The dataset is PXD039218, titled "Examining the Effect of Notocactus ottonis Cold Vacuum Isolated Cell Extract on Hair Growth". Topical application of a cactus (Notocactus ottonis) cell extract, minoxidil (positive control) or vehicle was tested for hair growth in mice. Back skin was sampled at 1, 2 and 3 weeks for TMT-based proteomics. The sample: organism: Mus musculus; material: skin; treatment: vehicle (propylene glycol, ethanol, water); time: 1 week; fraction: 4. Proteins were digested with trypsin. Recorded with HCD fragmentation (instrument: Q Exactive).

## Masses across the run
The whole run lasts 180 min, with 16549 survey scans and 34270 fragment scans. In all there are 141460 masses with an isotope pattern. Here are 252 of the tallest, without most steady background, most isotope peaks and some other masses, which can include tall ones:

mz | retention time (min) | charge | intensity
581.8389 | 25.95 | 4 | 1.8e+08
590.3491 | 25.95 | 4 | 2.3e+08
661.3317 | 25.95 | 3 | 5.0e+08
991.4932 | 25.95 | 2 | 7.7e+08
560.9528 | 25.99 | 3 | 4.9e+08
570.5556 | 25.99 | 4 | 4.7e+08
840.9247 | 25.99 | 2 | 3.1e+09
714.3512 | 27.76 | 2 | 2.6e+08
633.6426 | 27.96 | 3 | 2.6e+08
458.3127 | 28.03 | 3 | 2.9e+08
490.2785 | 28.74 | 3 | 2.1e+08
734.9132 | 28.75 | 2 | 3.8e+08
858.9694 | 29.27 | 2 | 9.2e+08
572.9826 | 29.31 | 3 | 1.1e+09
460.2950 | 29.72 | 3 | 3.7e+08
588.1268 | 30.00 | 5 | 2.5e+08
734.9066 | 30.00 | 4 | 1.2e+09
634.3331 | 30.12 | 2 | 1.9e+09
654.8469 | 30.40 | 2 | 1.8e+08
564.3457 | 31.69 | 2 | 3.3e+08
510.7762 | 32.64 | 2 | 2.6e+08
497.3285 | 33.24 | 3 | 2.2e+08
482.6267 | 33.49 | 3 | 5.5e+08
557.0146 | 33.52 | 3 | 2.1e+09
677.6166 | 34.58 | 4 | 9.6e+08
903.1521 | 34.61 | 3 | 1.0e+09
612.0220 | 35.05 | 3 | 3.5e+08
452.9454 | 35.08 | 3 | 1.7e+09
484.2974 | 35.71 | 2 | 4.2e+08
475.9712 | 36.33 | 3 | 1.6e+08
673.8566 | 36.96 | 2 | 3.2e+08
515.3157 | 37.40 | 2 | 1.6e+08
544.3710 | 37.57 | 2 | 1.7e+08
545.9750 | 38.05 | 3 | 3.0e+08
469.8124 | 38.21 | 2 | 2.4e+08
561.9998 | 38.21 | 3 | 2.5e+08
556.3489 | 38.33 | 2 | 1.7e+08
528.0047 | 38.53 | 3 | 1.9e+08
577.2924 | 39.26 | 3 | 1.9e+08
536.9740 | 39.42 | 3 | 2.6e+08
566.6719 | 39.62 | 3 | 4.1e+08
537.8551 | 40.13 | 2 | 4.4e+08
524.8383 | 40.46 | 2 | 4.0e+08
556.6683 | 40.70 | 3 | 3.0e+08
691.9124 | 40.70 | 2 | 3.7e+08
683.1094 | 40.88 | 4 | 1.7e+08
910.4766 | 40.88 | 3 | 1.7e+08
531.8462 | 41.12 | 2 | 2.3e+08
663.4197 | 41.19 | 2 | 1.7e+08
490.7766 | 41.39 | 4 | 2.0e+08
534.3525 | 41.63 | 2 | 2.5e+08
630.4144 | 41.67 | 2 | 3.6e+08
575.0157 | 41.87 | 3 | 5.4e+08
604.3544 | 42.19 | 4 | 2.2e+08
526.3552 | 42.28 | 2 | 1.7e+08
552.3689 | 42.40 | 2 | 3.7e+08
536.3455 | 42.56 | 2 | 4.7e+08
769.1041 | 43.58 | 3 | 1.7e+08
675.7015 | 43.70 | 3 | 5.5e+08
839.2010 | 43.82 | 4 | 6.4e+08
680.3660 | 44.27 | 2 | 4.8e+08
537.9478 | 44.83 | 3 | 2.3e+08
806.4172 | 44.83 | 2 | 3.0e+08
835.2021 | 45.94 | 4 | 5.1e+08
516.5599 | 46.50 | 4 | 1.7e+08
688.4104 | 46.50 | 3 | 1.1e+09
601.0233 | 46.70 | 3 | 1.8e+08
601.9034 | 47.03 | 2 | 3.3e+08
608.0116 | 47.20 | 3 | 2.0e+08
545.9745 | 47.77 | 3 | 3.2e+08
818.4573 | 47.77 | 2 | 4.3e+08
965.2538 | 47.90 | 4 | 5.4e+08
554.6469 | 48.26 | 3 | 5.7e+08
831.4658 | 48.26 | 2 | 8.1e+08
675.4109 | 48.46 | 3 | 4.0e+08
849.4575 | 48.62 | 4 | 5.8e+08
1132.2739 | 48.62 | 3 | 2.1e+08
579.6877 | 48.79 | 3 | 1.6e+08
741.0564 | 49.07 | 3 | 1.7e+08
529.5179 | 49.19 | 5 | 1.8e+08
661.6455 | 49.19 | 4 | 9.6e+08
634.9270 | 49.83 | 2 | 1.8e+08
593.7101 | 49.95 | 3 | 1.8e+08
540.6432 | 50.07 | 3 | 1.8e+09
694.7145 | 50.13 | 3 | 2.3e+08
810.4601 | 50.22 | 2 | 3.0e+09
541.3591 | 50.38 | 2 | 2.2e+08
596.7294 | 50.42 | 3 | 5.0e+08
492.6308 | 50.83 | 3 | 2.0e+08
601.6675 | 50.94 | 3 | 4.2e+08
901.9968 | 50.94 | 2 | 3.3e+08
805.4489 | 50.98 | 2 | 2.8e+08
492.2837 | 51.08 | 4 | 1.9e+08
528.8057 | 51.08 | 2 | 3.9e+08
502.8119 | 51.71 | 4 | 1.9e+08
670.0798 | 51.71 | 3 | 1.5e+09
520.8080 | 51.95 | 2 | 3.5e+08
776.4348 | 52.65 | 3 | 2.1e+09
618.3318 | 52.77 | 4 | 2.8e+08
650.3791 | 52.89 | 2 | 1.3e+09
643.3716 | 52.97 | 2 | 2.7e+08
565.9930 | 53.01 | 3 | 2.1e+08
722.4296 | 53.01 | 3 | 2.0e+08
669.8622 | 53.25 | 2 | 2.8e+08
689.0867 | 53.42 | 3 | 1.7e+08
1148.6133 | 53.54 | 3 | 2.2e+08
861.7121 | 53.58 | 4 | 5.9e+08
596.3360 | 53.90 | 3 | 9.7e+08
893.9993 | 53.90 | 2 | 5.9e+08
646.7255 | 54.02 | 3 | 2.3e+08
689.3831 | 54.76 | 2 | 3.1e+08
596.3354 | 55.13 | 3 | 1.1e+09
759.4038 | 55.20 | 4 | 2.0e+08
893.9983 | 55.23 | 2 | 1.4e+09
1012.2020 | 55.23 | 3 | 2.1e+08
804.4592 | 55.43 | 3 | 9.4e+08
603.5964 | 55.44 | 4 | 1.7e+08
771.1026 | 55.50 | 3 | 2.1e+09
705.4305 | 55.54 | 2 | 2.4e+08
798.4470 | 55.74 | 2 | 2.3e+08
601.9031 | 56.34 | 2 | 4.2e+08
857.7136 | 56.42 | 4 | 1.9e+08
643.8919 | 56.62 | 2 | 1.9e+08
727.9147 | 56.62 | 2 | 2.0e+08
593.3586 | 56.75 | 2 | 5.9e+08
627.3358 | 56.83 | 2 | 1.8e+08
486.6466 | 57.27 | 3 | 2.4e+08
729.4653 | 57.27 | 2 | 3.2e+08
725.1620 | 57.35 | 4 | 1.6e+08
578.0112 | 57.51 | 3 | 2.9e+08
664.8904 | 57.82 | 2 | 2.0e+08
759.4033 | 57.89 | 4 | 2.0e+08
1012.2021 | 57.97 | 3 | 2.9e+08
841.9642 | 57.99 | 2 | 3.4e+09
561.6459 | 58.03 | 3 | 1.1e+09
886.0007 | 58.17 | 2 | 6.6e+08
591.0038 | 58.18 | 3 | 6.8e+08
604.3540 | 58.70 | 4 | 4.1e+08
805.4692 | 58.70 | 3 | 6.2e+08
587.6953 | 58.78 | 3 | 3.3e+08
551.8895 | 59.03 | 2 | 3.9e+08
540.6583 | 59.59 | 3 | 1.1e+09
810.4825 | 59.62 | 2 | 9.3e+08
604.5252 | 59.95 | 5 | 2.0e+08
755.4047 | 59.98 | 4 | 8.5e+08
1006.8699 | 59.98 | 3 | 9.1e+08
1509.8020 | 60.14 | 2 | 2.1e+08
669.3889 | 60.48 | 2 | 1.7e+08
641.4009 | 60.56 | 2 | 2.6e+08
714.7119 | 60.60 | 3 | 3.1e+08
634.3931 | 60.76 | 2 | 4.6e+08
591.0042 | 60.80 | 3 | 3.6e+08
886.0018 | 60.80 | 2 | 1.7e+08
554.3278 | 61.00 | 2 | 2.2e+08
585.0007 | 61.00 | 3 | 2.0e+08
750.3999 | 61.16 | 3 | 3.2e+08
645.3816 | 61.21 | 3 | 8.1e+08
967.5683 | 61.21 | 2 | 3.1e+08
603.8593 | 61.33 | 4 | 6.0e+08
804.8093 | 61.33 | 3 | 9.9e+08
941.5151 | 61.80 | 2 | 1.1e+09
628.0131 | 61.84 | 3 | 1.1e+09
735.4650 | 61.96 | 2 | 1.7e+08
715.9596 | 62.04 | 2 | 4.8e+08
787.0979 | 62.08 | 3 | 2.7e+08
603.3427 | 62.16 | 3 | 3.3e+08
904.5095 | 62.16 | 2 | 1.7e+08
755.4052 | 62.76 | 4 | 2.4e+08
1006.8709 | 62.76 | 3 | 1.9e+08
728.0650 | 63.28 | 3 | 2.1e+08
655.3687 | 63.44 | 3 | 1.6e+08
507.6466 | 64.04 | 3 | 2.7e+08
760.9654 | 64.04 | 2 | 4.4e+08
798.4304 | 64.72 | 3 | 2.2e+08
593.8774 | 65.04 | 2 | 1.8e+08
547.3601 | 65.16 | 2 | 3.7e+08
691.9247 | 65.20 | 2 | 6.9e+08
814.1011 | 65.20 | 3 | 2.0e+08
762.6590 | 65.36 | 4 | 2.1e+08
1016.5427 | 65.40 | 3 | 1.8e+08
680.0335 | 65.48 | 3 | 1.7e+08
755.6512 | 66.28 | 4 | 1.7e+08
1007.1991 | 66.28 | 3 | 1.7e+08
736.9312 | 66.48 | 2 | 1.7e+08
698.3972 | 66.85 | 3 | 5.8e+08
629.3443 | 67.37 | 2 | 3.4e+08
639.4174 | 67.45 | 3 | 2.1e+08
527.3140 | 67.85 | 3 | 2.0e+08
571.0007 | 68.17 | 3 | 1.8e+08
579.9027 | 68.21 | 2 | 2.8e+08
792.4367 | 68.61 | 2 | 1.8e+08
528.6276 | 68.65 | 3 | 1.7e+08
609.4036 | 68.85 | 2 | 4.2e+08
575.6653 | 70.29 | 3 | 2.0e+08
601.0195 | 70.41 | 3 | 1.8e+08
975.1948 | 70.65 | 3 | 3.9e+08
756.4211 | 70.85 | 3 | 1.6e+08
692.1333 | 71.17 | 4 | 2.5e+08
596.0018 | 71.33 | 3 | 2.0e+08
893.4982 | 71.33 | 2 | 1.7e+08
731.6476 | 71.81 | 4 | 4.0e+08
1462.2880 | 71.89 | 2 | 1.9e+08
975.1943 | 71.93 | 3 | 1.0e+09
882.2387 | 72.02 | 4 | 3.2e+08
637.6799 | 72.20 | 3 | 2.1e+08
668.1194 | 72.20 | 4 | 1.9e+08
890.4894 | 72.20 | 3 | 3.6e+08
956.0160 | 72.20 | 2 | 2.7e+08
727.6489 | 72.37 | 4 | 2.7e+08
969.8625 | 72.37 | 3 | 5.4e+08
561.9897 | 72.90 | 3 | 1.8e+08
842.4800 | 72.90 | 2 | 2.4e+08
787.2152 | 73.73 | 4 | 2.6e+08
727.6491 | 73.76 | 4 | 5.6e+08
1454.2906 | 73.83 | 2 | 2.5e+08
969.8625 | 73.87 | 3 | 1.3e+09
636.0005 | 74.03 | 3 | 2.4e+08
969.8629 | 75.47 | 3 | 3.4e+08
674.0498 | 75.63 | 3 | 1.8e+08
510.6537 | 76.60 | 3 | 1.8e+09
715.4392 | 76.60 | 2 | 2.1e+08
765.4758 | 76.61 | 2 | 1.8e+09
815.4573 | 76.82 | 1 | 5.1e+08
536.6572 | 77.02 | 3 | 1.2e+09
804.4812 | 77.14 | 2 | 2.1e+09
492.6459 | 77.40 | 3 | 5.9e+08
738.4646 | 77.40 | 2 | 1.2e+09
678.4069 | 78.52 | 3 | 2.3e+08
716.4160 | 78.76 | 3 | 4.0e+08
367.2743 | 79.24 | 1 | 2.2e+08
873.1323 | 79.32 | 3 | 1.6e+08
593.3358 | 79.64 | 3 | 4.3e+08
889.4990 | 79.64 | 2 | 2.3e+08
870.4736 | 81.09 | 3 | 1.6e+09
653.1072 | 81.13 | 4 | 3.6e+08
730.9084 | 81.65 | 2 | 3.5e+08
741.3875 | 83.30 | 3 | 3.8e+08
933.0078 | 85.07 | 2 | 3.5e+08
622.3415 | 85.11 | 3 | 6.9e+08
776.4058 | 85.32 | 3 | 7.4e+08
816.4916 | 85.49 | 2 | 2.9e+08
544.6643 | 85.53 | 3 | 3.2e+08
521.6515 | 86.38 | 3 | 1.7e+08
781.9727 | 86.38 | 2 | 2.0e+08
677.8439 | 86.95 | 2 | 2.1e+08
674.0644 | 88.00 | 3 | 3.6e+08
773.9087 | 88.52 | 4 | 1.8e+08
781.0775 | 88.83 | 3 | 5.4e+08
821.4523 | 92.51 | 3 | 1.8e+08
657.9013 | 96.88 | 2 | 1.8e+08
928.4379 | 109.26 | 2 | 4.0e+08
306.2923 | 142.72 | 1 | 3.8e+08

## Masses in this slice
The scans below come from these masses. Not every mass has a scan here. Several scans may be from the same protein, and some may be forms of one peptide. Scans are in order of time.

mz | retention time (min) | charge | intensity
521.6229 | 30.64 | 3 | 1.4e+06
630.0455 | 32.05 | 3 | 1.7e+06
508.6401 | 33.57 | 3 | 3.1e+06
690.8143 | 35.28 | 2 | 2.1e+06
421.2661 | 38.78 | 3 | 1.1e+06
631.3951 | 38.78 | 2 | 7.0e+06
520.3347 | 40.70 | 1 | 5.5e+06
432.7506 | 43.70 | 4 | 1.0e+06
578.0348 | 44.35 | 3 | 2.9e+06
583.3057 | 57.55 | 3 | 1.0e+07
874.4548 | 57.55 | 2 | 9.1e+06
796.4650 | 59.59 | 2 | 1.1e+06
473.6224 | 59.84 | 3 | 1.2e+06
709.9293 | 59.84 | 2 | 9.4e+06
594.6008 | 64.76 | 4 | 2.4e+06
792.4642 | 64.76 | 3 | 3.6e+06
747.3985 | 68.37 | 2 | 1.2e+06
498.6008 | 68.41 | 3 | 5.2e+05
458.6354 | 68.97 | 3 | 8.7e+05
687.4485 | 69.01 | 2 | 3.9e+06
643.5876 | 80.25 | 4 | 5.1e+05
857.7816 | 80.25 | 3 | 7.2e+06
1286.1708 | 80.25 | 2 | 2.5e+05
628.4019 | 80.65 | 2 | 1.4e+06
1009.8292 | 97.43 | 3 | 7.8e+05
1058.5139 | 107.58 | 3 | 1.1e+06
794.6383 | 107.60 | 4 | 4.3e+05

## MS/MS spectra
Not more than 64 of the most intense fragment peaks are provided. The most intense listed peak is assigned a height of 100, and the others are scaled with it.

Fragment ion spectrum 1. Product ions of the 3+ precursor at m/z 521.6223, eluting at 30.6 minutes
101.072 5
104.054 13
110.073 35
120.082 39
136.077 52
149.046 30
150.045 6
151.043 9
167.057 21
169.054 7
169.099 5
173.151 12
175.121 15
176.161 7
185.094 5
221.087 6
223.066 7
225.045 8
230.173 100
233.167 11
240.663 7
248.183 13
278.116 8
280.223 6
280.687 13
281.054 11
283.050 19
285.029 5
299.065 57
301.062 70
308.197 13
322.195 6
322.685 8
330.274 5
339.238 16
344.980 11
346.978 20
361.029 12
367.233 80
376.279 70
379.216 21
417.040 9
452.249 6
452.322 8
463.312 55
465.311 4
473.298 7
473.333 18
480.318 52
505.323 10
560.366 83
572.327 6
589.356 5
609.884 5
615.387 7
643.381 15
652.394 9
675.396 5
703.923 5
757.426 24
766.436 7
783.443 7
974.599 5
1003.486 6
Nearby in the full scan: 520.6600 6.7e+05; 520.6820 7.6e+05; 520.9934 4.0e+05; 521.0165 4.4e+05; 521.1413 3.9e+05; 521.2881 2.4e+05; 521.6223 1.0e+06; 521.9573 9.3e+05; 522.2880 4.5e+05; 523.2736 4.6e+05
Peak annotations: 376.279 -> y1+ +K(tmt); 463.312 -> y2+ +S; 560.366 -> y3+ +P; 280.687 -> y3++; 675.396 -> y4+ +D; 367.233 -> b1+ +(tmt)-H; 480.318 -> b2+ +I; 240.663 -> b2++; 643.381 -> b3+ +Y; 322.195 -> b3++; 757.426 -> b4+ +N; 379.216 -> b4++; 339.238 -> a1+; 452.322 -> a2+; 615.387 -> a3+; 185.094 -> PS internal; 278.116 -> YN internal; 104.054 -> imm M; 110.073 -> imm H; 136.077 -> imm Y; 230.173 -> tag ion
Potential peptides: {"(tmt)-HIYNMDPSK(tmt)": "99%"}
Source protein: Laminin subunit alpha-4 (Lama4, P97927, Mus musculus)

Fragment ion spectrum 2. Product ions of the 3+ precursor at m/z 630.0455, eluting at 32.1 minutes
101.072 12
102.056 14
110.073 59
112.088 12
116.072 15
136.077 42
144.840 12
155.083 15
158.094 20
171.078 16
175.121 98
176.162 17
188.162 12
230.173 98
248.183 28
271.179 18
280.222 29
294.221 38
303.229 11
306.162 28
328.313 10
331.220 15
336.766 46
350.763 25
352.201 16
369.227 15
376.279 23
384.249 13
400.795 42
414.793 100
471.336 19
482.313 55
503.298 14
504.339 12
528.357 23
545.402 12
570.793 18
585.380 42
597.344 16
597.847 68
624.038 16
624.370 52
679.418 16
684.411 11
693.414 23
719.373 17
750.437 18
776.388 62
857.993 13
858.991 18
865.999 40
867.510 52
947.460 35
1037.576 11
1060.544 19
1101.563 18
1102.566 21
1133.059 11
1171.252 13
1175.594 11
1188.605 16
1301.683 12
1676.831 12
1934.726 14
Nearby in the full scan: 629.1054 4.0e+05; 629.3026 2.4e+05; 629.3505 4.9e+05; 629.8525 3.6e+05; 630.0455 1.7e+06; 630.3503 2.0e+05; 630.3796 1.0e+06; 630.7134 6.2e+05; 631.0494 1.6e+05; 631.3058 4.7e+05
Peak annotations: 175.121 -> y1+ +R; 503.298 -> y4+ +NTL; 719.373 -> y6+ +SE; 947.460 -> y8+ +NN; 1060.544 -> y9+ +I; 1188.605 -> y10+ +Q; 1301.683 -> y11+ +I; 294.221 -> b1++ +(tmt)-K(tmt); 350.763 -> b2++ +I; 414.793 -> b3++ +Q; 471.336 -> b4++ +I; 528.357 -> b5++ +N; 585.380 -> b6++ +N; 693.414 -> b8++ +SE; 750.437 -> b9++ +N; 158.094 -> y1-NH3+; 271.179 -> y2-NH3+; 684.411 -> b8-H2O++; 624.038 -> precursor-H2O+++; 624.370 -> precursor-NH3+++; 101.072 -> imm Q; 102.056 -> imm E; 112.088 -> imm R-NH3; 230.173 -> tag ion
Potential peptides: {"(tmt)-K(tmt)IQINNSENTLR": "99%"}
Source protein: Laminin subunit alpha-4 (Lama4, P97927, Mus musculus)

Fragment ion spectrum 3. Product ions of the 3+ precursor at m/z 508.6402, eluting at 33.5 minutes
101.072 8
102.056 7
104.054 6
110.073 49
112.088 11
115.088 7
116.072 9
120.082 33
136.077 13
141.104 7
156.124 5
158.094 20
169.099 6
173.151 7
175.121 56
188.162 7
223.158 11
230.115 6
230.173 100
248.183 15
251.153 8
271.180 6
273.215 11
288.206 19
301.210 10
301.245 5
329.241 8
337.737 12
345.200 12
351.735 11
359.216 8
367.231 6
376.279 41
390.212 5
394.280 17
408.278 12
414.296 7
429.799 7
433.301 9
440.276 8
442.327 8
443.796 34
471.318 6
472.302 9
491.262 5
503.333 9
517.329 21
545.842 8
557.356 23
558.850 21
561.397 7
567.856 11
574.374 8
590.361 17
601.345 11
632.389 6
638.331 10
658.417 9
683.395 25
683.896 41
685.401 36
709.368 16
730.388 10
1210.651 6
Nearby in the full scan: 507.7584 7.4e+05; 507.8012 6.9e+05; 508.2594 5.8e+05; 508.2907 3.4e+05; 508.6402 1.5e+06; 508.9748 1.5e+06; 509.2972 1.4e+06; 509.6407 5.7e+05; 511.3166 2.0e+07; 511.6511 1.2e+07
Peak annotations: 175.121 -> y1+ +R; 390.212 -> y3+ +QS; 491.262 -> y4+ +T; 638.331 -> y5+ +F; 709.368 -> y6+ +A; 590.361 -> y8++ +K(tmt)L; 345.200 -> b1+ +(tmt)-D; 351.735 -> b2++ +K(tmt); 408.278 -> b3++ +L; 443.796 -> b4++ +A; 517.329 -> b5++ +F; 567.856 -> b6++ +T; 158.094 -> y1-NH3+; 558.850 -> b6-H2O++; 101.072 -> imm Q; 112.088 -> imm R-NH3; 120.082 -> imm F; 230.173 -> tag ion
Potential peptides: {"(tmt)-DK(tmt)LAFTQSR": "99%"}
Source protein: Laminin subunit alpha-4 (Lama4, P97927, Mus musculus)

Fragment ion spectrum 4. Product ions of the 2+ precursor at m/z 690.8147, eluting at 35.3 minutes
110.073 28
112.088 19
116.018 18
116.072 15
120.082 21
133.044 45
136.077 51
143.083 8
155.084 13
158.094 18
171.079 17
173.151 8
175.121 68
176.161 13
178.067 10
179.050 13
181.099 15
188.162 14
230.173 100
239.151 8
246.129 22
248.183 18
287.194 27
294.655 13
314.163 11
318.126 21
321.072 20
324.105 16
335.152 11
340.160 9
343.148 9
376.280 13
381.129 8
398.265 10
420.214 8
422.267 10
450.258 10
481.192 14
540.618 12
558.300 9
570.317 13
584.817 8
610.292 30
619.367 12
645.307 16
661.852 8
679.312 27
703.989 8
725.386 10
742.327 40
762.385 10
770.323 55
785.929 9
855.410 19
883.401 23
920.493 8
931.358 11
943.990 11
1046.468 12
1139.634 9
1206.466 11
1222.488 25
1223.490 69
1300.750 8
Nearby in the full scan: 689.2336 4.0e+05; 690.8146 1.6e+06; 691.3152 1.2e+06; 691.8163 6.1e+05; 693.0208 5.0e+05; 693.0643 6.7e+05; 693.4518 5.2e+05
Peak annotations: 175.121 -> y1+ +R; 335.152 -> y2+ +C(cam); 931.358 -> y6+; 287.194 -> b1+ +(tmt)-G; 450.258 -> b2+ +Y; 610.292 -> b3+ +C(cam); 770.323 -> b4+ +C(cam); 883.401 -> b5+ +I; 1046.468 -> b6+ +Y; 158.094 -> y1-NH3+; 318.126 -> y2-NH3+; 481.192 -> y3-NH3+; 422.267 -> a2+; 742.327 -> a4+; 855.410 -> a5+; 112.088 -> imm R-NH3; 133.044 -> imm C(cam); 136.077 -> imm Y; 230.173 -> tag ion
Potential peptides: {"(tmt)-GYC(cam)C(cam)IYC(cam)R": "99%"}
Source protein: Tenomodulin (Tnmd, Q9EP64, Mus musculus)

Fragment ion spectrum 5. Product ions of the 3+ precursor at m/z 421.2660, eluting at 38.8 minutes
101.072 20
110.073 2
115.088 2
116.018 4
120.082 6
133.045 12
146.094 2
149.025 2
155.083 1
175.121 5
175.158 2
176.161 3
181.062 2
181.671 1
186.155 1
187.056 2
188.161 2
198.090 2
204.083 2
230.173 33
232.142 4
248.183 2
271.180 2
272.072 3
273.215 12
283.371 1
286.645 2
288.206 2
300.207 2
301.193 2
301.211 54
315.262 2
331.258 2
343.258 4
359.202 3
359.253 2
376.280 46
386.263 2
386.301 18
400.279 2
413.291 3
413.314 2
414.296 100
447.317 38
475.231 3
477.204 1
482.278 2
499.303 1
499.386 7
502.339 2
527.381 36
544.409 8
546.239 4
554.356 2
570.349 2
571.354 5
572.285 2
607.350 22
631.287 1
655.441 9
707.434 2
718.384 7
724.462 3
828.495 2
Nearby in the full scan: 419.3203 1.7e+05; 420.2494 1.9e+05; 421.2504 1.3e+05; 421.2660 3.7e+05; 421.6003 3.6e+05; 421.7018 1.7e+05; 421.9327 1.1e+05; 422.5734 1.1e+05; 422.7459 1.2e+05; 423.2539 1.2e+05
Peak annotations: 376.280 -> y1+ +K(tmt); 447.317 -> y2+ +A; 607.350 -> y3+ +C(cam); 301.211 -> b1+ +(tmt)-A; 414.296 -> b2+ +L; 527.381 -> b3+ +I; 655.441 -> b4+ +Q; 359.253 -> y1-NH3+; 718.384 -> y4-NH3+; 273.215 -> a1+; 386.301 -> a2+; 499.386 -> a3+; 101.072 -> imm Q; 133.045 -> imm C(cam); 230.173 -> tag ion
Potential peptides: {"(tmt)-ALIQC(cam)AK(tmt)": "99%"}
Source protein: Vinculin (Vcl, Q64727, Mus musculus)

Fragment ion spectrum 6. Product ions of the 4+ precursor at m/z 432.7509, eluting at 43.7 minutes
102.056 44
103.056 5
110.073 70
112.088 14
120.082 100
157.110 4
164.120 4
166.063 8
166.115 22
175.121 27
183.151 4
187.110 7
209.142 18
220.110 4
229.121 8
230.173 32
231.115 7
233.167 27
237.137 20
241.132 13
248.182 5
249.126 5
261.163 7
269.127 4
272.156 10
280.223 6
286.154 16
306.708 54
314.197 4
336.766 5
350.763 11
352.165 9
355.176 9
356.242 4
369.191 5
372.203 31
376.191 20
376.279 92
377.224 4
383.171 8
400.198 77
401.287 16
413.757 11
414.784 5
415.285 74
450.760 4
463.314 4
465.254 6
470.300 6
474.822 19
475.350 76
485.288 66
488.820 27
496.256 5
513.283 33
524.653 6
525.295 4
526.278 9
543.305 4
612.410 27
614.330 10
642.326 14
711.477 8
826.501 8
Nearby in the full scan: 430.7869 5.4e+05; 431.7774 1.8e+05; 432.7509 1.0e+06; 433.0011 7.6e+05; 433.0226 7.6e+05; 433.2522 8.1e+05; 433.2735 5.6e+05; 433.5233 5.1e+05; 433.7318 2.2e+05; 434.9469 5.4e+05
Peak annotations: 376.279 -> y1+ +K(tmt); 475.350 -> y2+ +V; 612.410 -> y3+ +H; 306.708 -> y3++; 711.477 -> y4+ +V; 356.242 -> y4++; 826.501 -> y5+ +D; 413.757 -> y5++; 470.300 -> y6++ +I; 286.154 -> b2+ +RE; 400.198 -> b3+ +N; 513.283 -> b4+ +L; 642.326 -> b5+ +E; 269.127 -> b2-NH3+; 383.171 -> b3-NH3+; 496.256 -> b4-NH3+; 372.203 -> a3+; 485.288 -> a4+; 614.330 -> a5+; 209.142 -> VH-CO internal; 229.121 -> ID internal; 233.167 -> FI-CO internal; 237.137 -> VH internal; 261.163 -> FI internal; 352.165 -> DVH internal; 376.191 -> FID internal; 102.056 -> imm E; 110.073 -> imm H; 112.088 -> imm R-NH3; 120.082 -> imm F; 230.173 -> tag ion
Potential peptides: {"RENLEFIDVHVK(tmt)": "99%"}
Source protein: Leukocyte elastase inhibitor A (Serpinb1a, Q9D154, Mus musculus)

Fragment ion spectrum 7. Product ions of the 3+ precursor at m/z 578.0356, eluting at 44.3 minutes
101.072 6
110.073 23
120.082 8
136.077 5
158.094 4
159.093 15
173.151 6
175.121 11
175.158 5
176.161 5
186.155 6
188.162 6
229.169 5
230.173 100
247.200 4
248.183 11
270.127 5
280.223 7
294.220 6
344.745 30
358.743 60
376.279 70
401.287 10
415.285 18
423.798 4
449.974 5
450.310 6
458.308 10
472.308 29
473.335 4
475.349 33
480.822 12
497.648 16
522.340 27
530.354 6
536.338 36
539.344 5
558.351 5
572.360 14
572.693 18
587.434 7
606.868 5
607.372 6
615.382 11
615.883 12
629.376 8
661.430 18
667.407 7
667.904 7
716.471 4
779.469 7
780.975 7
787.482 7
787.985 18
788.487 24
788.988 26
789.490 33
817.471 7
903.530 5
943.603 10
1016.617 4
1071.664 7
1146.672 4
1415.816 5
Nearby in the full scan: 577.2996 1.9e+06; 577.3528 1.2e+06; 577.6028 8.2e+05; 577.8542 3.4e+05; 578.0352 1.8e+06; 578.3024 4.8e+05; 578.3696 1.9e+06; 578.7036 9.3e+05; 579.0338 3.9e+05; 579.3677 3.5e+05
Peak annotations: 376.279 -> y1+ +K(tmt); 475.349 -> y2+ +V; 661.430 -> y3+ +W; 789.490 -> y4+ +Q; 903.530 -> y5+ +N; 1016.617 -> y6+ +I; 587.434 -> b1+ +(tmt)-K(tmt); 294.220 -> b1++; 716.471 -> b2+ +E; 358.743 -> b2++; 415.285 -> b3++ +I; 943.603 -> b4+ +N; 472.308 -> b4++; 1071.664 -> b5+ +Q; 536.338 -> b5++; 629.376 -> b6++ +W; 572.360 -> precursor-NH3+++; 101.072 -> imm Q; 159.093 -> imm W; 230.173 -> tag ion; 572.693 -> precursor-NH3+++ isotope
Potential peptides: {"(tmt)-K(tmt)EINQWVK(tmt)": "99%"}
Source protein: Leukocyte elastase inhibitor A (Serpinb1a, Q9D154, Mus musculus) (or a close relative)

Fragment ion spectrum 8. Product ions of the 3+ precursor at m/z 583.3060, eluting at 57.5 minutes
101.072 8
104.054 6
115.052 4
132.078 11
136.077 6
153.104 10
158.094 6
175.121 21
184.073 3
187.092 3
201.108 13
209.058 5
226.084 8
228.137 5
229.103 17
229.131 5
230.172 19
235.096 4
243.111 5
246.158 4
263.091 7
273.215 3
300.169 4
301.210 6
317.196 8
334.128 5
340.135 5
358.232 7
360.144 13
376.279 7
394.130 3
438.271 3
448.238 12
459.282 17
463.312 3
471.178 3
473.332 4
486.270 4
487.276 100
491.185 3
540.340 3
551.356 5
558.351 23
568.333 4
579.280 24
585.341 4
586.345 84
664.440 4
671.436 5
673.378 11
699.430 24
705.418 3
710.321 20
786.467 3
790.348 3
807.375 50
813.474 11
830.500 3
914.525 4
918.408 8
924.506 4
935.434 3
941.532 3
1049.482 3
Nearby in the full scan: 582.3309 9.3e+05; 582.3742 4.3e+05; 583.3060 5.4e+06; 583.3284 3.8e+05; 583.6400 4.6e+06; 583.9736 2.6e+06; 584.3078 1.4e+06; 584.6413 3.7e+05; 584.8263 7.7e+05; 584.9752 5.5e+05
Peak annotations: 175.121 -> y1+ +R; 246.158 -> y2+ +A; 317.196 -> y3+ +A; 448.238 -> y4+ +M; 579.280 -> y5+ +M; 710.321 -> y6+ +M; 807.375 -> y7+ +P; 935.434 -> y8+ +Q; 1049.482 -> y9+ +N; 301.210 -> b1+ +(tmt)-A; 358.232 -> b2+ +G; 487.276 -> b3+ +E; 586.345 -> b4+ +V; 699.430 -> b5+ +I; 813.474 -> b6+ +N; 941.532 -> b7+ +Q; 158.094 -> y1-NH3+; 229.131 -> y2-NH3+; 300.169 -> y3-NH3+; 790.348 -> y7-NH3+; 918.408 -> y8-NH3+; 568.333 -> b4-H2O+; 924.506 -> b7-NH3+; 273.215 -> a1+; 459.282 -> a3+; 558.351 -> a4+; 671.436 -> a5+; 201.108 -> PM-CO internal; 228.137 -> IN internal; 229.103 -> PM internal; 235.096 -> MM-CO internal; 243.111 -> NQ internal; 263.091 -> MM internal; 334.128 -> MMA internal; 360.144 -> PMM internal; 394.130 -> MMM internal; 491.185 -> PMMM internal; 101.072 -> imm Q; 104.054 -> imm M; 230.172 -> tag ion
Potential peptides: {"(tmt)-AGEVINQPMMMAAR": "99%"}
Source protein: Vinculin (Vcl, Q64727, Mus musculus)

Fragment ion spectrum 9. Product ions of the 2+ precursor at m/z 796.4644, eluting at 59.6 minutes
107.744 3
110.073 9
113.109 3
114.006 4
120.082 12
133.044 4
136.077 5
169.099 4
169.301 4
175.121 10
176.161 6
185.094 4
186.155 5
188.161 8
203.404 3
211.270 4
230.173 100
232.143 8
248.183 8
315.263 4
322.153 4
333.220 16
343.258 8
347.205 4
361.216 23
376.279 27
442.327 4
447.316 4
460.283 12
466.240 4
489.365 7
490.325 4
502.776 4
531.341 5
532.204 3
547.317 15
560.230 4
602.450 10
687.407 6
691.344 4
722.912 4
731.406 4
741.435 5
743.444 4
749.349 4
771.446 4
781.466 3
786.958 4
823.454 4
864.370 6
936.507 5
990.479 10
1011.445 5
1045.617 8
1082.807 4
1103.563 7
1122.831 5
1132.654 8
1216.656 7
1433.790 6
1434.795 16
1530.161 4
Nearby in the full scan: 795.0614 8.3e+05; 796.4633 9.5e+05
Peak annotations: 376.279 -> y1+ +K(tmt); 489.365 -> y2+ +L; 602.450 -> y3+ +L; 1045.617 -> y8+; 1132.654 -> y9+ +S; 361.216 -> b1+ +(tmt)-M; 460.283 -> b2+ +V; 547.317 -> b3+ +S; 731.406 -> b5+ +PS; 990.479 -> b8+ +GSD; 1103.563 -> b9+ +L; 1216.656 -> b10+ +L; 333.220 -> a1+; 230.173 -> tag ion
Potential peptides: {"(tmt)-MVSPSGSDLLK(tmt)": "99%"}
Source protein: Cysteine-rich secretory protein 1 (Crisp1, Q03401, Mus musculus)

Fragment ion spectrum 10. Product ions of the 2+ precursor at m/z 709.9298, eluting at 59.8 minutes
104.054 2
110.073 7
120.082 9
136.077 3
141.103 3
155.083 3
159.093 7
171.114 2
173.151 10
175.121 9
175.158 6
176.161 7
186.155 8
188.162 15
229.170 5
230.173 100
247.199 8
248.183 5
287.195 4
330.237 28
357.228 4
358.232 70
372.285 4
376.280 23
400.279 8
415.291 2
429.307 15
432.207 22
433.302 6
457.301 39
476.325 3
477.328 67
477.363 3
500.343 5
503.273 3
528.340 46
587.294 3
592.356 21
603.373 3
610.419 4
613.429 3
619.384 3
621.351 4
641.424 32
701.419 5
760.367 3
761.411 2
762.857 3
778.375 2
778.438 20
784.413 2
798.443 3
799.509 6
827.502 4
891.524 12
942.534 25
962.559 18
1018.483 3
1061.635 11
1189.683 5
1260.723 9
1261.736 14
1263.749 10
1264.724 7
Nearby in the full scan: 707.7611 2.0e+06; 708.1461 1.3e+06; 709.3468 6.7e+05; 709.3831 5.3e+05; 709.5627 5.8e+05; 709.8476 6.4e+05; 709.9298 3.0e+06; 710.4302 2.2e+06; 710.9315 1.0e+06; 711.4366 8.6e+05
Peak annotations: 376.280 -> y1+ +K(tmt); 477.328 -> y2+ +T; 592.356 -> y3+ +D; 778.438 -> y4+ +W; 891.524 -> y5+ +L; 962.559 -> y6+ +A; 1061.635 -> y7+ +V; 358.232 -> b1+ +(tmt)-Q; 457.301 -> b2+ +V; 528.340 -> b3+ +A; 641.424 -> b4+ +L; 827.502 -> b5+ +W; 942.534 -> b6+ +D; 761.411 -> y4-NH3+; 330.237 -> a1+; 429.307 -> a2+; 500.343 -> a3+; 613.429 -> a4+; 799.509 -> a5+; 701.419 -> precursor-NH3++; 171.114 -> VA internal; 159.093 -> imm W; 230.173 -> tag ion
Potential peptides: {"(tmt)-QVALWDTK(tmt)": "99%"}
Source protein: Coronin-1A (Coro1a, O89053, Mus musculus)

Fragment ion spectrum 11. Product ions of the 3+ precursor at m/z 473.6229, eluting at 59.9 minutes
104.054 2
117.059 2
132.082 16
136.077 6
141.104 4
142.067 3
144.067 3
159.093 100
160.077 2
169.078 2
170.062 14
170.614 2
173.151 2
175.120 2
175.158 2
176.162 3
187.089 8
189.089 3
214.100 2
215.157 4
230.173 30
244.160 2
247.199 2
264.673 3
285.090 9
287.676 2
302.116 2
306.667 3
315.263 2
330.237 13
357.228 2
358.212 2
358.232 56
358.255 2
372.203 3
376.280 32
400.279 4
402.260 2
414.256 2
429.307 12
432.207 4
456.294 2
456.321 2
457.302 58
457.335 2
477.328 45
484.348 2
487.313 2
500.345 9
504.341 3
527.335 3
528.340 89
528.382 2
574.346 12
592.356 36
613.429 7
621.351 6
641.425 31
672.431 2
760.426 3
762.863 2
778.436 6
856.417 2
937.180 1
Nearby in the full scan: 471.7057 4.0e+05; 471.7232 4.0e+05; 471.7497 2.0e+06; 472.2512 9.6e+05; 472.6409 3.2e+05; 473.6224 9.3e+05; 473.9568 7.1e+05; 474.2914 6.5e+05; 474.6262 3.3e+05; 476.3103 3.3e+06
The same neutral mass as scan 10, at another charge and at about the same time. Recurring here: that scan's b1+, b2+, b3+, b4+, y1+, y2+, y3+ and y4+.
Peak annotations: 376.280 -> y1+ +K(tmt); 477.328 -> y2+ +T; 592.356 -> y3+ +D; 778.436 -> y4+ +W; 358.232 -> b1+ +(tmt)-Q; 457.302 -> b2+ +V; 528.340 -> b3+ +A; 641.425 -> b4+ +L; 574.346 -> y3-H2O+; 287.676 -> y3-H2O++; 760.426 -> y4-H2O+; 330.237 -> a1+; 429.307 -> a2+; 500.345 -> a3+; 613.429 -> a4+; 302.116 -> WD internal; 159.093 -> imm W; 230.173 -> tag ion
Potential peptides: {"(tmt)-QVALWDTK(tmt)": "99%"}
Source protein: Coronin-1A (Coro1a, O89053, Mus musculus)

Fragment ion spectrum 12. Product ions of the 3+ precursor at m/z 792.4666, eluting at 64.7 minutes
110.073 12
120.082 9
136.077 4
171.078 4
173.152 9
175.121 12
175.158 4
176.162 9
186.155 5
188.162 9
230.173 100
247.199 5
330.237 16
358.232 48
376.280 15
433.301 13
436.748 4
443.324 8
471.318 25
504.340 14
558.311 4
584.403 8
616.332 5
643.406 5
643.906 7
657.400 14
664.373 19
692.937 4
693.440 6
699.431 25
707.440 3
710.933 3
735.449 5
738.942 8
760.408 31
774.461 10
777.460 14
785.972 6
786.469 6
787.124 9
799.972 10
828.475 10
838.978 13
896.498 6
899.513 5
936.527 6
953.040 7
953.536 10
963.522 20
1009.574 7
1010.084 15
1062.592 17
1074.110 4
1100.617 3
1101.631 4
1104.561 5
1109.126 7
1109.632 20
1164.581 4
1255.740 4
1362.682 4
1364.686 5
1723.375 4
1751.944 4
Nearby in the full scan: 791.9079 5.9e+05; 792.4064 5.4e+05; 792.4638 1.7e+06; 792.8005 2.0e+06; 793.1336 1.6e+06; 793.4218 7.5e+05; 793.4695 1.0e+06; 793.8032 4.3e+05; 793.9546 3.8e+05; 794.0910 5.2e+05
Peak annotations: 376.280 -> y1+ +K(tmt); 433.301 -> y2+ +G; 504.340 -> y3+ +A; 664.373 -> y4+ +C(cam); 777.460 -> y5+ +L; 963.522 -> y7+ +GE; 1062.592 -> y8+ +V; 738.942 -> y10++ +GK(tmt); 774.461 -> y11++ +A; 838.978 -> y12++ +E; 896.498 -> y13++ +D; 953.040 -> y14++ +L; 1009.574 -> y15++ +I; 358.232 -> b1+ +(tmt)-Q; 471.318 -> b2+ +I; 584.403 -> b3+ +L; 699.431 -> b4+ +D; 828.475 -> b5+ +E; 899.513 -> b6+ +A; 657.400 -> b8++ +GK(tmt); 735.449 -> b10++ +VG; 799.972 -> b11++ +E; 936.527 -> b13++ +LC(cam); 330.237 -> a1+; 443.324 -> a2+; 786.469 -> precursor-H2O+++; 643.406 -> K(tmt)VGE internal; 230.173 -> tag ion; 953.536 -> y14++ isotope; 1010.084 -> y15++ isotope
Potential peptides: {"(tmt)-QILDEAGK(tmt)VGELC(cam)AGK(tmt)": "99%"}
Source protein: Vinculin (Vcl, Q64727, Mus musculus)

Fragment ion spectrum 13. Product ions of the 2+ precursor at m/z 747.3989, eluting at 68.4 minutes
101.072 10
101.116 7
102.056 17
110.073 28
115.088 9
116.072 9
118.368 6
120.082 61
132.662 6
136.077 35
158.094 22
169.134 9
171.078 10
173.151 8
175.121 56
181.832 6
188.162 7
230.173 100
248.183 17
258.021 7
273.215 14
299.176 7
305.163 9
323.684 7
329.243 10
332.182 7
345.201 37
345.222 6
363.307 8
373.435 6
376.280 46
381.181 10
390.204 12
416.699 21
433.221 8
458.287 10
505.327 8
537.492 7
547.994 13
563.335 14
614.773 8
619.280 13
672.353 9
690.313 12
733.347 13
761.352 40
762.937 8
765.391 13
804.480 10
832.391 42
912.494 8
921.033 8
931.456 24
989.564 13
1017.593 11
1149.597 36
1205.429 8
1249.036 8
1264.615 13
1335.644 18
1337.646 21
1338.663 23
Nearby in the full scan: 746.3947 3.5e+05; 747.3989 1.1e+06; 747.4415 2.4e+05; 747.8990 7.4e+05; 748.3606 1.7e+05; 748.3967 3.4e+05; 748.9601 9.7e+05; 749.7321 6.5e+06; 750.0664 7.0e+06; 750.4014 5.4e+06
Peak annotations: 175.121 -> y1+ +R; 563.335 -> y5+; 804.480 -> y8+ +AAV; 989.564 -> y11+ +GGA; 1149.597 -> y12+ +C(cam); 345.201 -> b1+ +(tmt)-D; 619.280 -> b4+ +C(cam)GG; 690.313 -> b5+ +A; 761.352 -> b6+ +A; 832.391 -> b7+ +A; 931.456 -> b8+ +V; 158.094 -> y1-NH3+; 305.163 -> y2-NH3+; 433.221 -> y4-NH3+; 120.082 -> imm F; 230.173 -> tag ion
Potential peptides: {"(tmt)-DC(cam)GGAAAVLGAFR": "99%"}
Source protein: Probable aminopeptidase NPEPL1 (Npepl1, Q6NSR8, Mus musculus)

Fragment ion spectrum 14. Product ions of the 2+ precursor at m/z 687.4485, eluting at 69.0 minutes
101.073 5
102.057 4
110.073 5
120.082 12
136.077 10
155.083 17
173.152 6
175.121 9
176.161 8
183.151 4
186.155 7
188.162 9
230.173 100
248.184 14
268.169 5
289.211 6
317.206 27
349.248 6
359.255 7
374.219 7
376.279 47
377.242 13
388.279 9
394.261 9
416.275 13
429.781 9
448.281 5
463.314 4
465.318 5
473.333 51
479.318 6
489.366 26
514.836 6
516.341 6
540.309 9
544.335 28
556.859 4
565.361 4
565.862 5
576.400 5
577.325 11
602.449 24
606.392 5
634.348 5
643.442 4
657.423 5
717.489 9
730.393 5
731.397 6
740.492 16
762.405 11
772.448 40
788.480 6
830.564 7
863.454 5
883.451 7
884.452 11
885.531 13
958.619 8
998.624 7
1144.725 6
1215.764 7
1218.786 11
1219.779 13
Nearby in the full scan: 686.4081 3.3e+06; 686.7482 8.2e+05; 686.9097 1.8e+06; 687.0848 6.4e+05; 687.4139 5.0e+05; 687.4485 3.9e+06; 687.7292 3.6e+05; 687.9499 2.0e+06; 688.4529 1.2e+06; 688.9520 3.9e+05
Peak annotations: 376.279 -> y1+ +K(tmt); 489.366 -> y2+ +L; 602.449 -> y3+ +L; 830.564 -> y5+ +ID; 958.619 -> y6+ +Q; 317.206 -> b1+ +(tmt)-S; 416.275 -> b2+ +V; 544.335 -> b3+ +Q; 657.423 -> b4+ +I; 772.448 -> b5+ +D; 885.531 -> b6+ +L; 998.624 -> b7+ +L; 359.255 -> y1-NH3+; 289.211 -> a1+; 388.279 -> a2+; 516.341 -> a3+; 101.073 -> imm Q; 230.173 -> tag ion
Potential peptides: {"(tmt)-SVQIDLLK(tmt)": "99%"}
Source protein: Caveolae-associated protein 4 (Cavin4, A2AMM0, Mus musculus)

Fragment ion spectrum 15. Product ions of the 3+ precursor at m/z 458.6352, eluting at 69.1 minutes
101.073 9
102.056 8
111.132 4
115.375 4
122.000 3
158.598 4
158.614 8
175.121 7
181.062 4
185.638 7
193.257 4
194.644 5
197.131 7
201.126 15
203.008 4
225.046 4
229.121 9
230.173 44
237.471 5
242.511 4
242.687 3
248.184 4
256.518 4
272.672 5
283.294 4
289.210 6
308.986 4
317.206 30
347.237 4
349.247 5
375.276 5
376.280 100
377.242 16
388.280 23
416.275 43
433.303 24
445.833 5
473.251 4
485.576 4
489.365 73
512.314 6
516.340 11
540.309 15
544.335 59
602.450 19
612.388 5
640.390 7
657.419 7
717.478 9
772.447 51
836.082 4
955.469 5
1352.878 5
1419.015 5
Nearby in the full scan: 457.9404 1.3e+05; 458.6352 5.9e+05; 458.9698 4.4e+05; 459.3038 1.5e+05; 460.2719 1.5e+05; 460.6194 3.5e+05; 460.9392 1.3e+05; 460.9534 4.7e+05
The same neutral mass as scan 14, in a different charge state and at about the same time. Shared peaks include scan 14's b1+, b2+, b3+, b4+, b5+, y1+, y2+ and y3+.
Peak annotations: 376.280 -> y1+ +K(tmt); 489.365 -> y2+ +L; 602.450 -> y3+ +L; 717.478 -> y4+ +D; 317.206 -> b1+ +(tmt)-S; 416.275 -> b2+ +V; 544.335 -> b3+ +Q; 657.419 -> b4+ +I; 772.447 -> b5+ +D; 640.390 -> b4-NH3+; 289.210 -> a1+; 388.280 -> a2+; 516.340 -> a3+; 201.126 -> ID-CO internal; 229.121 -> ID internal; 101.073 -> imm Q; 230.173 -> tag ion
Potential peptides: {"(tmt)-SVQIDLLK(tmt)": "99%"}
Source protein: Caveolae-associated protein 4 (Cavin4, A2AMM0, Mus musculus)

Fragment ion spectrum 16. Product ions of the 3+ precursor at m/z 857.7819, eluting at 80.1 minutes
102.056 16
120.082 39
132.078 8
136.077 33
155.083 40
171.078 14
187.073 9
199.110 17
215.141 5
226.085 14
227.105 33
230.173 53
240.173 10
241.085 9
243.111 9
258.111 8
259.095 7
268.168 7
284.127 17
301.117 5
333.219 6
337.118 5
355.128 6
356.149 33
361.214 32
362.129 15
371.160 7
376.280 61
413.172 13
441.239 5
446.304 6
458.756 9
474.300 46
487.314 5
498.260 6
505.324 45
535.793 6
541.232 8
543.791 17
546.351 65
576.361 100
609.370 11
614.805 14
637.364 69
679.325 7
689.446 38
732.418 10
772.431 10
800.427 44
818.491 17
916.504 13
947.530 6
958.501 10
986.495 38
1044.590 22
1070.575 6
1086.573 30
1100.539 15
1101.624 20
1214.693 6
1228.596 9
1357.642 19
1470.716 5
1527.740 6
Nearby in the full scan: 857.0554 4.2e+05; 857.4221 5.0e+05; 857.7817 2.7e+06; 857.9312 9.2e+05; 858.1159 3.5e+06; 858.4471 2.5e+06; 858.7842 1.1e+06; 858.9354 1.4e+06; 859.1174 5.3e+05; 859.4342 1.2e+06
Peak annotations: 376.280 -> y1+ +K(tmt); 505.324 -> y2+ +E; 576.361 -> y3+ +A; 689.446 -> y4+ +I; 818.491 -> y5+ +E; 947.530 -> y6+ +E; 1044.590 -> y7+ +P; 1214.693 -> y9+ +LG; 361.214 -> b1+ +(tmt)-M; 474.300 -> b2+ +L; 637.364 -> b3+ +Y; 800.427 -> b4+ +Y; 986.495 -> b6+ +GE; 1100.539 -> b7+ +N; 1228.596 -> b8+ +Q; 1357.642 -> b9+ +E; 1470.716 -> b10+ +L; 1527.740 -> b11+ +G; 487.314 -> y2-H2O+; 333.219 -> a1+; 446.304 -> a2+; 609.370 -> a3+; 772.431 -> a4+; 958.501 -> a6+; 155.083 -> GP internal; 187.073 -> GE internal; 199.110 -> PE-CO internal; 227.105 -> PE internal; 241.085 -> EE-H2O internal; 243.111 -> NQ internal; 258.111 -> QE internal; 259.095 -> EE internal; 268.168 -> LGP internal; 284.127 -> GPE internal; 301.117 -> GEN internal; 356.149 -> PEE internal; 413.172 -> GPEE internal; 102.056 -> imm E; 136.077 -> imm Y; 230.173 -> tag ion
Potential peptides: {"(tmt)-MLYYGENQELGPEEIAEK(tmt)": "99%"}
Source protein: Laminin subunit alpha-4 (Lama4, P97927, Mus musculus)

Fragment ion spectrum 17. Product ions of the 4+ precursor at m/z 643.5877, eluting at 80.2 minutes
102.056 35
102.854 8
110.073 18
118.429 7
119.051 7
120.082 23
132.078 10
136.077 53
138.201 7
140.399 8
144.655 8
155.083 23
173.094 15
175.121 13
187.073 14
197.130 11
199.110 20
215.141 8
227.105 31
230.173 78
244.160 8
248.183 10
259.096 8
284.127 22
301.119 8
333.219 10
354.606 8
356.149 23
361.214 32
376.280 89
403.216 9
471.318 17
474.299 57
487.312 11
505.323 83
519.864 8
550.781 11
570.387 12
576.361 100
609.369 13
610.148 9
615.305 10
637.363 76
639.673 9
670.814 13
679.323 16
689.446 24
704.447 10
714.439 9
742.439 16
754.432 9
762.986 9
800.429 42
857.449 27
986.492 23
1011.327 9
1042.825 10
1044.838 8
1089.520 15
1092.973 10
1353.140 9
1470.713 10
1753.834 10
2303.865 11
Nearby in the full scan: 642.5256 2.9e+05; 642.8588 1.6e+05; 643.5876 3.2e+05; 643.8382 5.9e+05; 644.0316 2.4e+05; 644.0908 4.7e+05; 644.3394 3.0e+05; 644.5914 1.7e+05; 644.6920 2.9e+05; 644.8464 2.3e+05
Same neutral mass as scan 16, at another charge and at about the same time. The peaks in common include scan 16's b2+, b3+, b4+, b6+, y1+, y2+, y3+ and y4+.
Peak annotations: 376.280 -> y1+ +K(tmt); 505.323 -> y2+ +E; 576.361 -> y3+ +A; 689.446 -> y4+ +I; 361.214 -> b1+ +(tmt)-M; 474.299 -> b2+ +L; 637.363 -> b3+ +Y; 800.429 -> b4+ +Y; 857.449 -> b5+ +G; 986.492 -> b6+ +E; 1753.834 -> b13+; 487.312 -> y2-H2O+; 244.160 -> y2-H2O++; 333.219 -> a1+; 609.369 -> a3+; 155.083 -> GP internal; 187.073 -> GE internal; 199.110 -> PE-CO internal; 227.105 -> PE internal; 259.096 -> EE internal; 284.127 -> GPE internal; 301.119 -> GEN internal; 356.149 -> PEE internal; 102.056 -> imm E; 136.077 -> imm Y; 230.173 -> tag ion
Potential peptides: {"(tmt)-MLYYGENQELGPEEIAEK(tmt)": "99%"}
Source protein: Laminin subunit alpha-4 (Lama4, P97927, Mus musculus)

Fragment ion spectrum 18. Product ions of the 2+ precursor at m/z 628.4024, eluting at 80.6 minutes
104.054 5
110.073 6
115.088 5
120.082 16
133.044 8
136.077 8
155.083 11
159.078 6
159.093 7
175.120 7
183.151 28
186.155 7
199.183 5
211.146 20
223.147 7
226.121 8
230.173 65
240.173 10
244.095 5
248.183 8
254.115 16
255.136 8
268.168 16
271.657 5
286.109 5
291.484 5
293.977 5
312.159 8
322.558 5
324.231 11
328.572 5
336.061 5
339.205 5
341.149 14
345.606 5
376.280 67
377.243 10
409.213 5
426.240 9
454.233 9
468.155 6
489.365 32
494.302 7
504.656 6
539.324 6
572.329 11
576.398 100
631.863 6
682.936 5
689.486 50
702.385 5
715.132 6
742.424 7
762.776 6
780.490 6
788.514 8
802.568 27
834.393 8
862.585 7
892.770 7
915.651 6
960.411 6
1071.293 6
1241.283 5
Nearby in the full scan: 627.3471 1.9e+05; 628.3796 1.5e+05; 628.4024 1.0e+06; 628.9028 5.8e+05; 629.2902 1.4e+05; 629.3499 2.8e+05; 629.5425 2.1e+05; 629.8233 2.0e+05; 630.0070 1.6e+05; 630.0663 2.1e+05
Peak annotations: 376.280 -> y1+ +K(tmt); 489.365 -> y2+ +L; 576.398 -> y3+ +S; 689.486 -> y4+ +I; 802.568 -> y5+ +L; 915.651 -> y6+ +L; 244.095 -> b3+ +DAG; 341.149 -> b4+ +P; 454.233 -> b5+ +L; 159.078 -> a2+; 426.240 -> a5+; 226.121 -> AGP internal; 268.168 -> GPL internal; 324.231 -> PLL internal; 339.205 -> AGPL internal; 230.173 -> tag ion
Potential peptides: {"DAGPLLISLK(tmt)": "99%"}
Source protein: Coronin-1A (Coro1a, O89053, Mus musculus)

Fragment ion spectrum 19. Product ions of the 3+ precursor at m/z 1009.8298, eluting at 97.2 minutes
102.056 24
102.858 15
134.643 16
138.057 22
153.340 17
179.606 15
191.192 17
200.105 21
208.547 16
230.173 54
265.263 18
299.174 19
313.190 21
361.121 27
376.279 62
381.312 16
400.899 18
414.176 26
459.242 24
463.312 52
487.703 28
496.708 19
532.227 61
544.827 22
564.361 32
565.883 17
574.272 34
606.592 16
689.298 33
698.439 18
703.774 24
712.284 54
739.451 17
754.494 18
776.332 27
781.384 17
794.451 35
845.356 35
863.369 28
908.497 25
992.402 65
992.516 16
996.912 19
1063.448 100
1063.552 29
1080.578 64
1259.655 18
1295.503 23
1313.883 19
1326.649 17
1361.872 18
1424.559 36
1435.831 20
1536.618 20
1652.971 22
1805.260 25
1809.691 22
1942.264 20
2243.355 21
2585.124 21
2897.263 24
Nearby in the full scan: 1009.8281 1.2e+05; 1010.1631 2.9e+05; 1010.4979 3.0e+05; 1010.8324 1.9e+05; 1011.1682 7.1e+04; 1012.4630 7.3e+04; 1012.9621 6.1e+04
Peak annotations: 376.279 -> y1+ +K(tmt); 463.312 -> y2+ +S; 564.361 -> y3+ +T; 794.451 -> y5+ +TE; 908.497 -> y6+ +N; 1080.578 -> y8+ +AT; 459.242 -> b2+ +(tmt)-ND; 574.272 -> b3+ +D; 689.298 -> b4+ +D; 776.332 -> b5+ +S; 863.369 -> b6+ +S; 992.402 -> b7+ +E; 1063.448 -> b8+ +A; 992.516 -> y7-NH3+; 1063.552 -> y8-NH3+; 845.356 -> b6-H2O+; 200.105 -> AQ internal; 299.174 -> AQV internal; 313.190 -> LAQ internal; 361.121 -> MND internal; 102.056 -> imm E; 230.173 -> tag ion
Potential peptides: {"(tmt)-NDDDSSEAMNDILAQVATNTETSK(tmt)": "99%"}
Source protein: AP-1 complex subunit gamma-1 (Ap1g1, P22892, Mus musculus)

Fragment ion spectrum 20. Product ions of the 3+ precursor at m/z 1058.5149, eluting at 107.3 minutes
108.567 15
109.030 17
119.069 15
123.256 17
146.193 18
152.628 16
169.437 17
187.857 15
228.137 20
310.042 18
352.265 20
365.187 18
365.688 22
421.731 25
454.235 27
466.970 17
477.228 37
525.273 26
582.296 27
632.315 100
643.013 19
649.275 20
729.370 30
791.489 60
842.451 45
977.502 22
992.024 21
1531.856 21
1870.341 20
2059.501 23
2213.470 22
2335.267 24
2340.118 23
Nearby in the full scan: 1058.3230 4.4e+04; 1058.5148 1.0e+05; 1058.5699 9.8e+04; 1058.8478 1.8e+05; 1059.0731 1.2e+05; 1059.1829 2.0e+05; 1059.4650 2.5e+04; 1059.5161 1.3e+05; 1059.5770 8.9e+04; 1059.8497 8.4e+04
Peak annotations: 477.228 -> y4+; 649.275 -> y6+ +GD; 632.315 -> b4+; 729.370 -> b5+ +P; 842.451 -> b6+ +L
Potential peptides: {"(tmt)-ASEDPLLNLVSPLDC(cam)EVDAQEGDNMGR": "60%"}
Source protein: Probable aminopeptidase NPEPL1 (Npepl1, Q6NSR8, Mus musculus), if the peptide is right

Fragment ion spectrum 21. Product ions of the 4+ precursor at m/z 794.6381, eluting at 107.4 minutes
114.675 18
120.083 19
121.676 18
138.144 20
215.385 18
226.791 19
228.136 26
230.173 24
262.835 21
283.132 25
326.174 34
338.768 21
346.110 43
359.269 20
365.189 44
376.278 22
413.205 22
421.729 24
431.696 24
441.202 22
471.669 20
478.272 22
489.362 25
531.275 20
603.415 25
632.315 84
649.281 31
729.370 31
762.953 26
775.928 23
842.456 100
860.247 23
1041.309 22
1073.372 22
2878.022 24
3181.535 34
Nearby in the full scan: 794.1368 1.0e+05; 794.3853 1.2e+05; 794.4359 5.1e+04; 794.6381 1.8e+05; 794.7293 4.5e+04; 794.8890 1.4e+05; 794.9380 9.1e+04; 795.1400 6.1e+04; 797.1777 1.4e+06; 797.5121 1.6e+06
Peak annotations: 649.281 -> y6+; 632.315 -> b4+; 729.370 -> b5+ +P; 842.456 -> b6+ +L; 413.205 -> SPLD internal
Potential peptides: {"(tmt)-ASEDPLLNLVSPLDC(cam)EVDAQEGDNMGR selected as M+2": "60%"}
Source protein: Probable aminopeptidase NPEPL1 (Npepl1, Q6NSR8, Mus musculus), if the peptide is right

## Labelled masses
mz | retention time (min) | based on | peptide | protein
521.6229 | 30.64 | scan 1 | (tmt)-HIYNMDPSK(tmt) | Lama4
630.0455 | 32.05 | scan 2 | (tmt)-K(tmt)IQINNSENTLR | Lama4
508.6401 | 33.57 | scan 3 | (tmt)-DK(tmt)LAFTQSR | Lama4
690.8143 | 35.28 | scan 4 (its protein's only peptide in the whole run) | (tmt)-GYC(cam)C(cam)IYC(cam)R | Tnmd (rests on one peptide)
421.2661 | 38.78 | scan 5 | (tmt)-ALIQC(cam)AK(tmt) | Vcl
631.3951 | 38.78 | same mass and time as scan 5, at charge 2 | (tmt)-ALIQC(cam)AK(tmt) | Vcl
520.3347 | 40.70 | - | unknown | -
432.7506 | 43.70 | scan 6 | RENLEFIDVHVK(tmt) | Serpinb1a
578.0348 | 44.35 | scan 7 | (tmt)-K(tmt)EINQWVK(tmt) | Serpinb1a (or a close relative)
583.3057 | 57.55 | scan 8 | (tmt)-AGEVINQPMMMAAR | Vcl
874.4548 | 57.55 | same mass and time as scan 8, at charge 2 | (tmt)-AGEVINQPMMMAAR | Vcl
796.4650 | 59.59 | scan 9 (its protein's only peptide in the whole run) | (tmt)-MVSPSGSDLLK(tmt) | Crisp1 (rests on one peptide)
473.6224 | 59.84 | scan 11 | (tmt)-QVALWDTK(tmt) | Coro1a
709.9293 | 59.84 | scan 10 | (tmt)-QVALWDTK(tmt) | Coro1a
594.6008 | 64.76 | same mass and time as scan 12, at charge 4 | (tmt)-QILDEAGK(tmt)VGELC(cam)AGK(tmt) | Vcl
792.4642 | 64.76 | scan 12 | (tmt)-QILDEAGK(tmt)VGELC(cam)AGK(tmt) | Vcl
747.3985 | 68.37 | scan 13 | (tmt)-DC(cam)GGAAAVLGAFR | Npepl1
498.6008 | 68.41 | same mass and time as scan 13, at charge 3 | (tmt)-DC(cam)GGAAAVLGAFR | Npepl1
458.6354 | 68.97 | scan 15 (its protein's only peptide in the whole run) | (tmt)-SVQIDLLK(tmt) | Cavin4 (rests on one peptide)
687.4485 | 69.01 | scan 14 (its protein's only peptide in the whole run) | (tmt)-SVQIDLLK(tmt) | Cavin4 (rests on one peptide)
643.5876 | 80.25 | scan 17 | (tmt)-MLYYGENQELGPEEIAEK(tmt) | Lama4
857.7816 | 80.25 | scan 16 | (tmt)-MLYYGENQELGPEEIAEK(tmt) | Lama4
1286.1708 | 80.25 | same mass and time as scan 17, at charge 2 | (tmt)-MLYYGENQELGPEEIAEK(tmt) | Lama4
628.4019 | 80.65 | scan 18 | DAGPLLISLK(tmt) | Coro1a
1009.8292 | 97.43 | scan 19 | (tmt)-NDDDSSEAMNDILAQVATNTETSK(tmt) | Ap1g1
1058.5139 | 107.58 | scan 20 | (tmt)-ASEDPLLNLVSPLDC(cam)EVDAQEGDNMGR (uncertain) | Npepl1, if the peptide is right
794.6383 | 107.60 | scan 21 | (tmt)-ASEDPLLNLVSPLDC(cam)EVDAQEGDNMGR selected as M+2 (uncertain) | Npepl1, if the peptide is right

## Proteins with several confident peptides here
- Scans 1, 2, 3, 16 and 17: 4 peptides of Laminin subunit alpha-4 (Lama4, P97927, Mus musculus). These scans cover residues 329-340, 395-412, 1018-1026 and 1033-1041 of its 1816 residues.
- Scans 5, 8 and 12: 3 peptides of Vinculin (Vcl, Q64727, Mus musculus). These scans cover residues 301-316, 890-903 and 946-952 of its 1066 residues.
- Scans 6 and 7: 2 peptides of Leukocyte elastase inhibitor A (Serpinb1a, Q9D154, Mus musculus). These scans cover residues 130-137 and 261-272 of its 379 residues. 1 of the peptides could also come from a close relative.
- Scans 10, 11 and 18: 2 peptides of Coronin-1A (Coro1a, O89053, Mus musculus). These scans cover residues 246-253 and 384-393 of its 461 residues.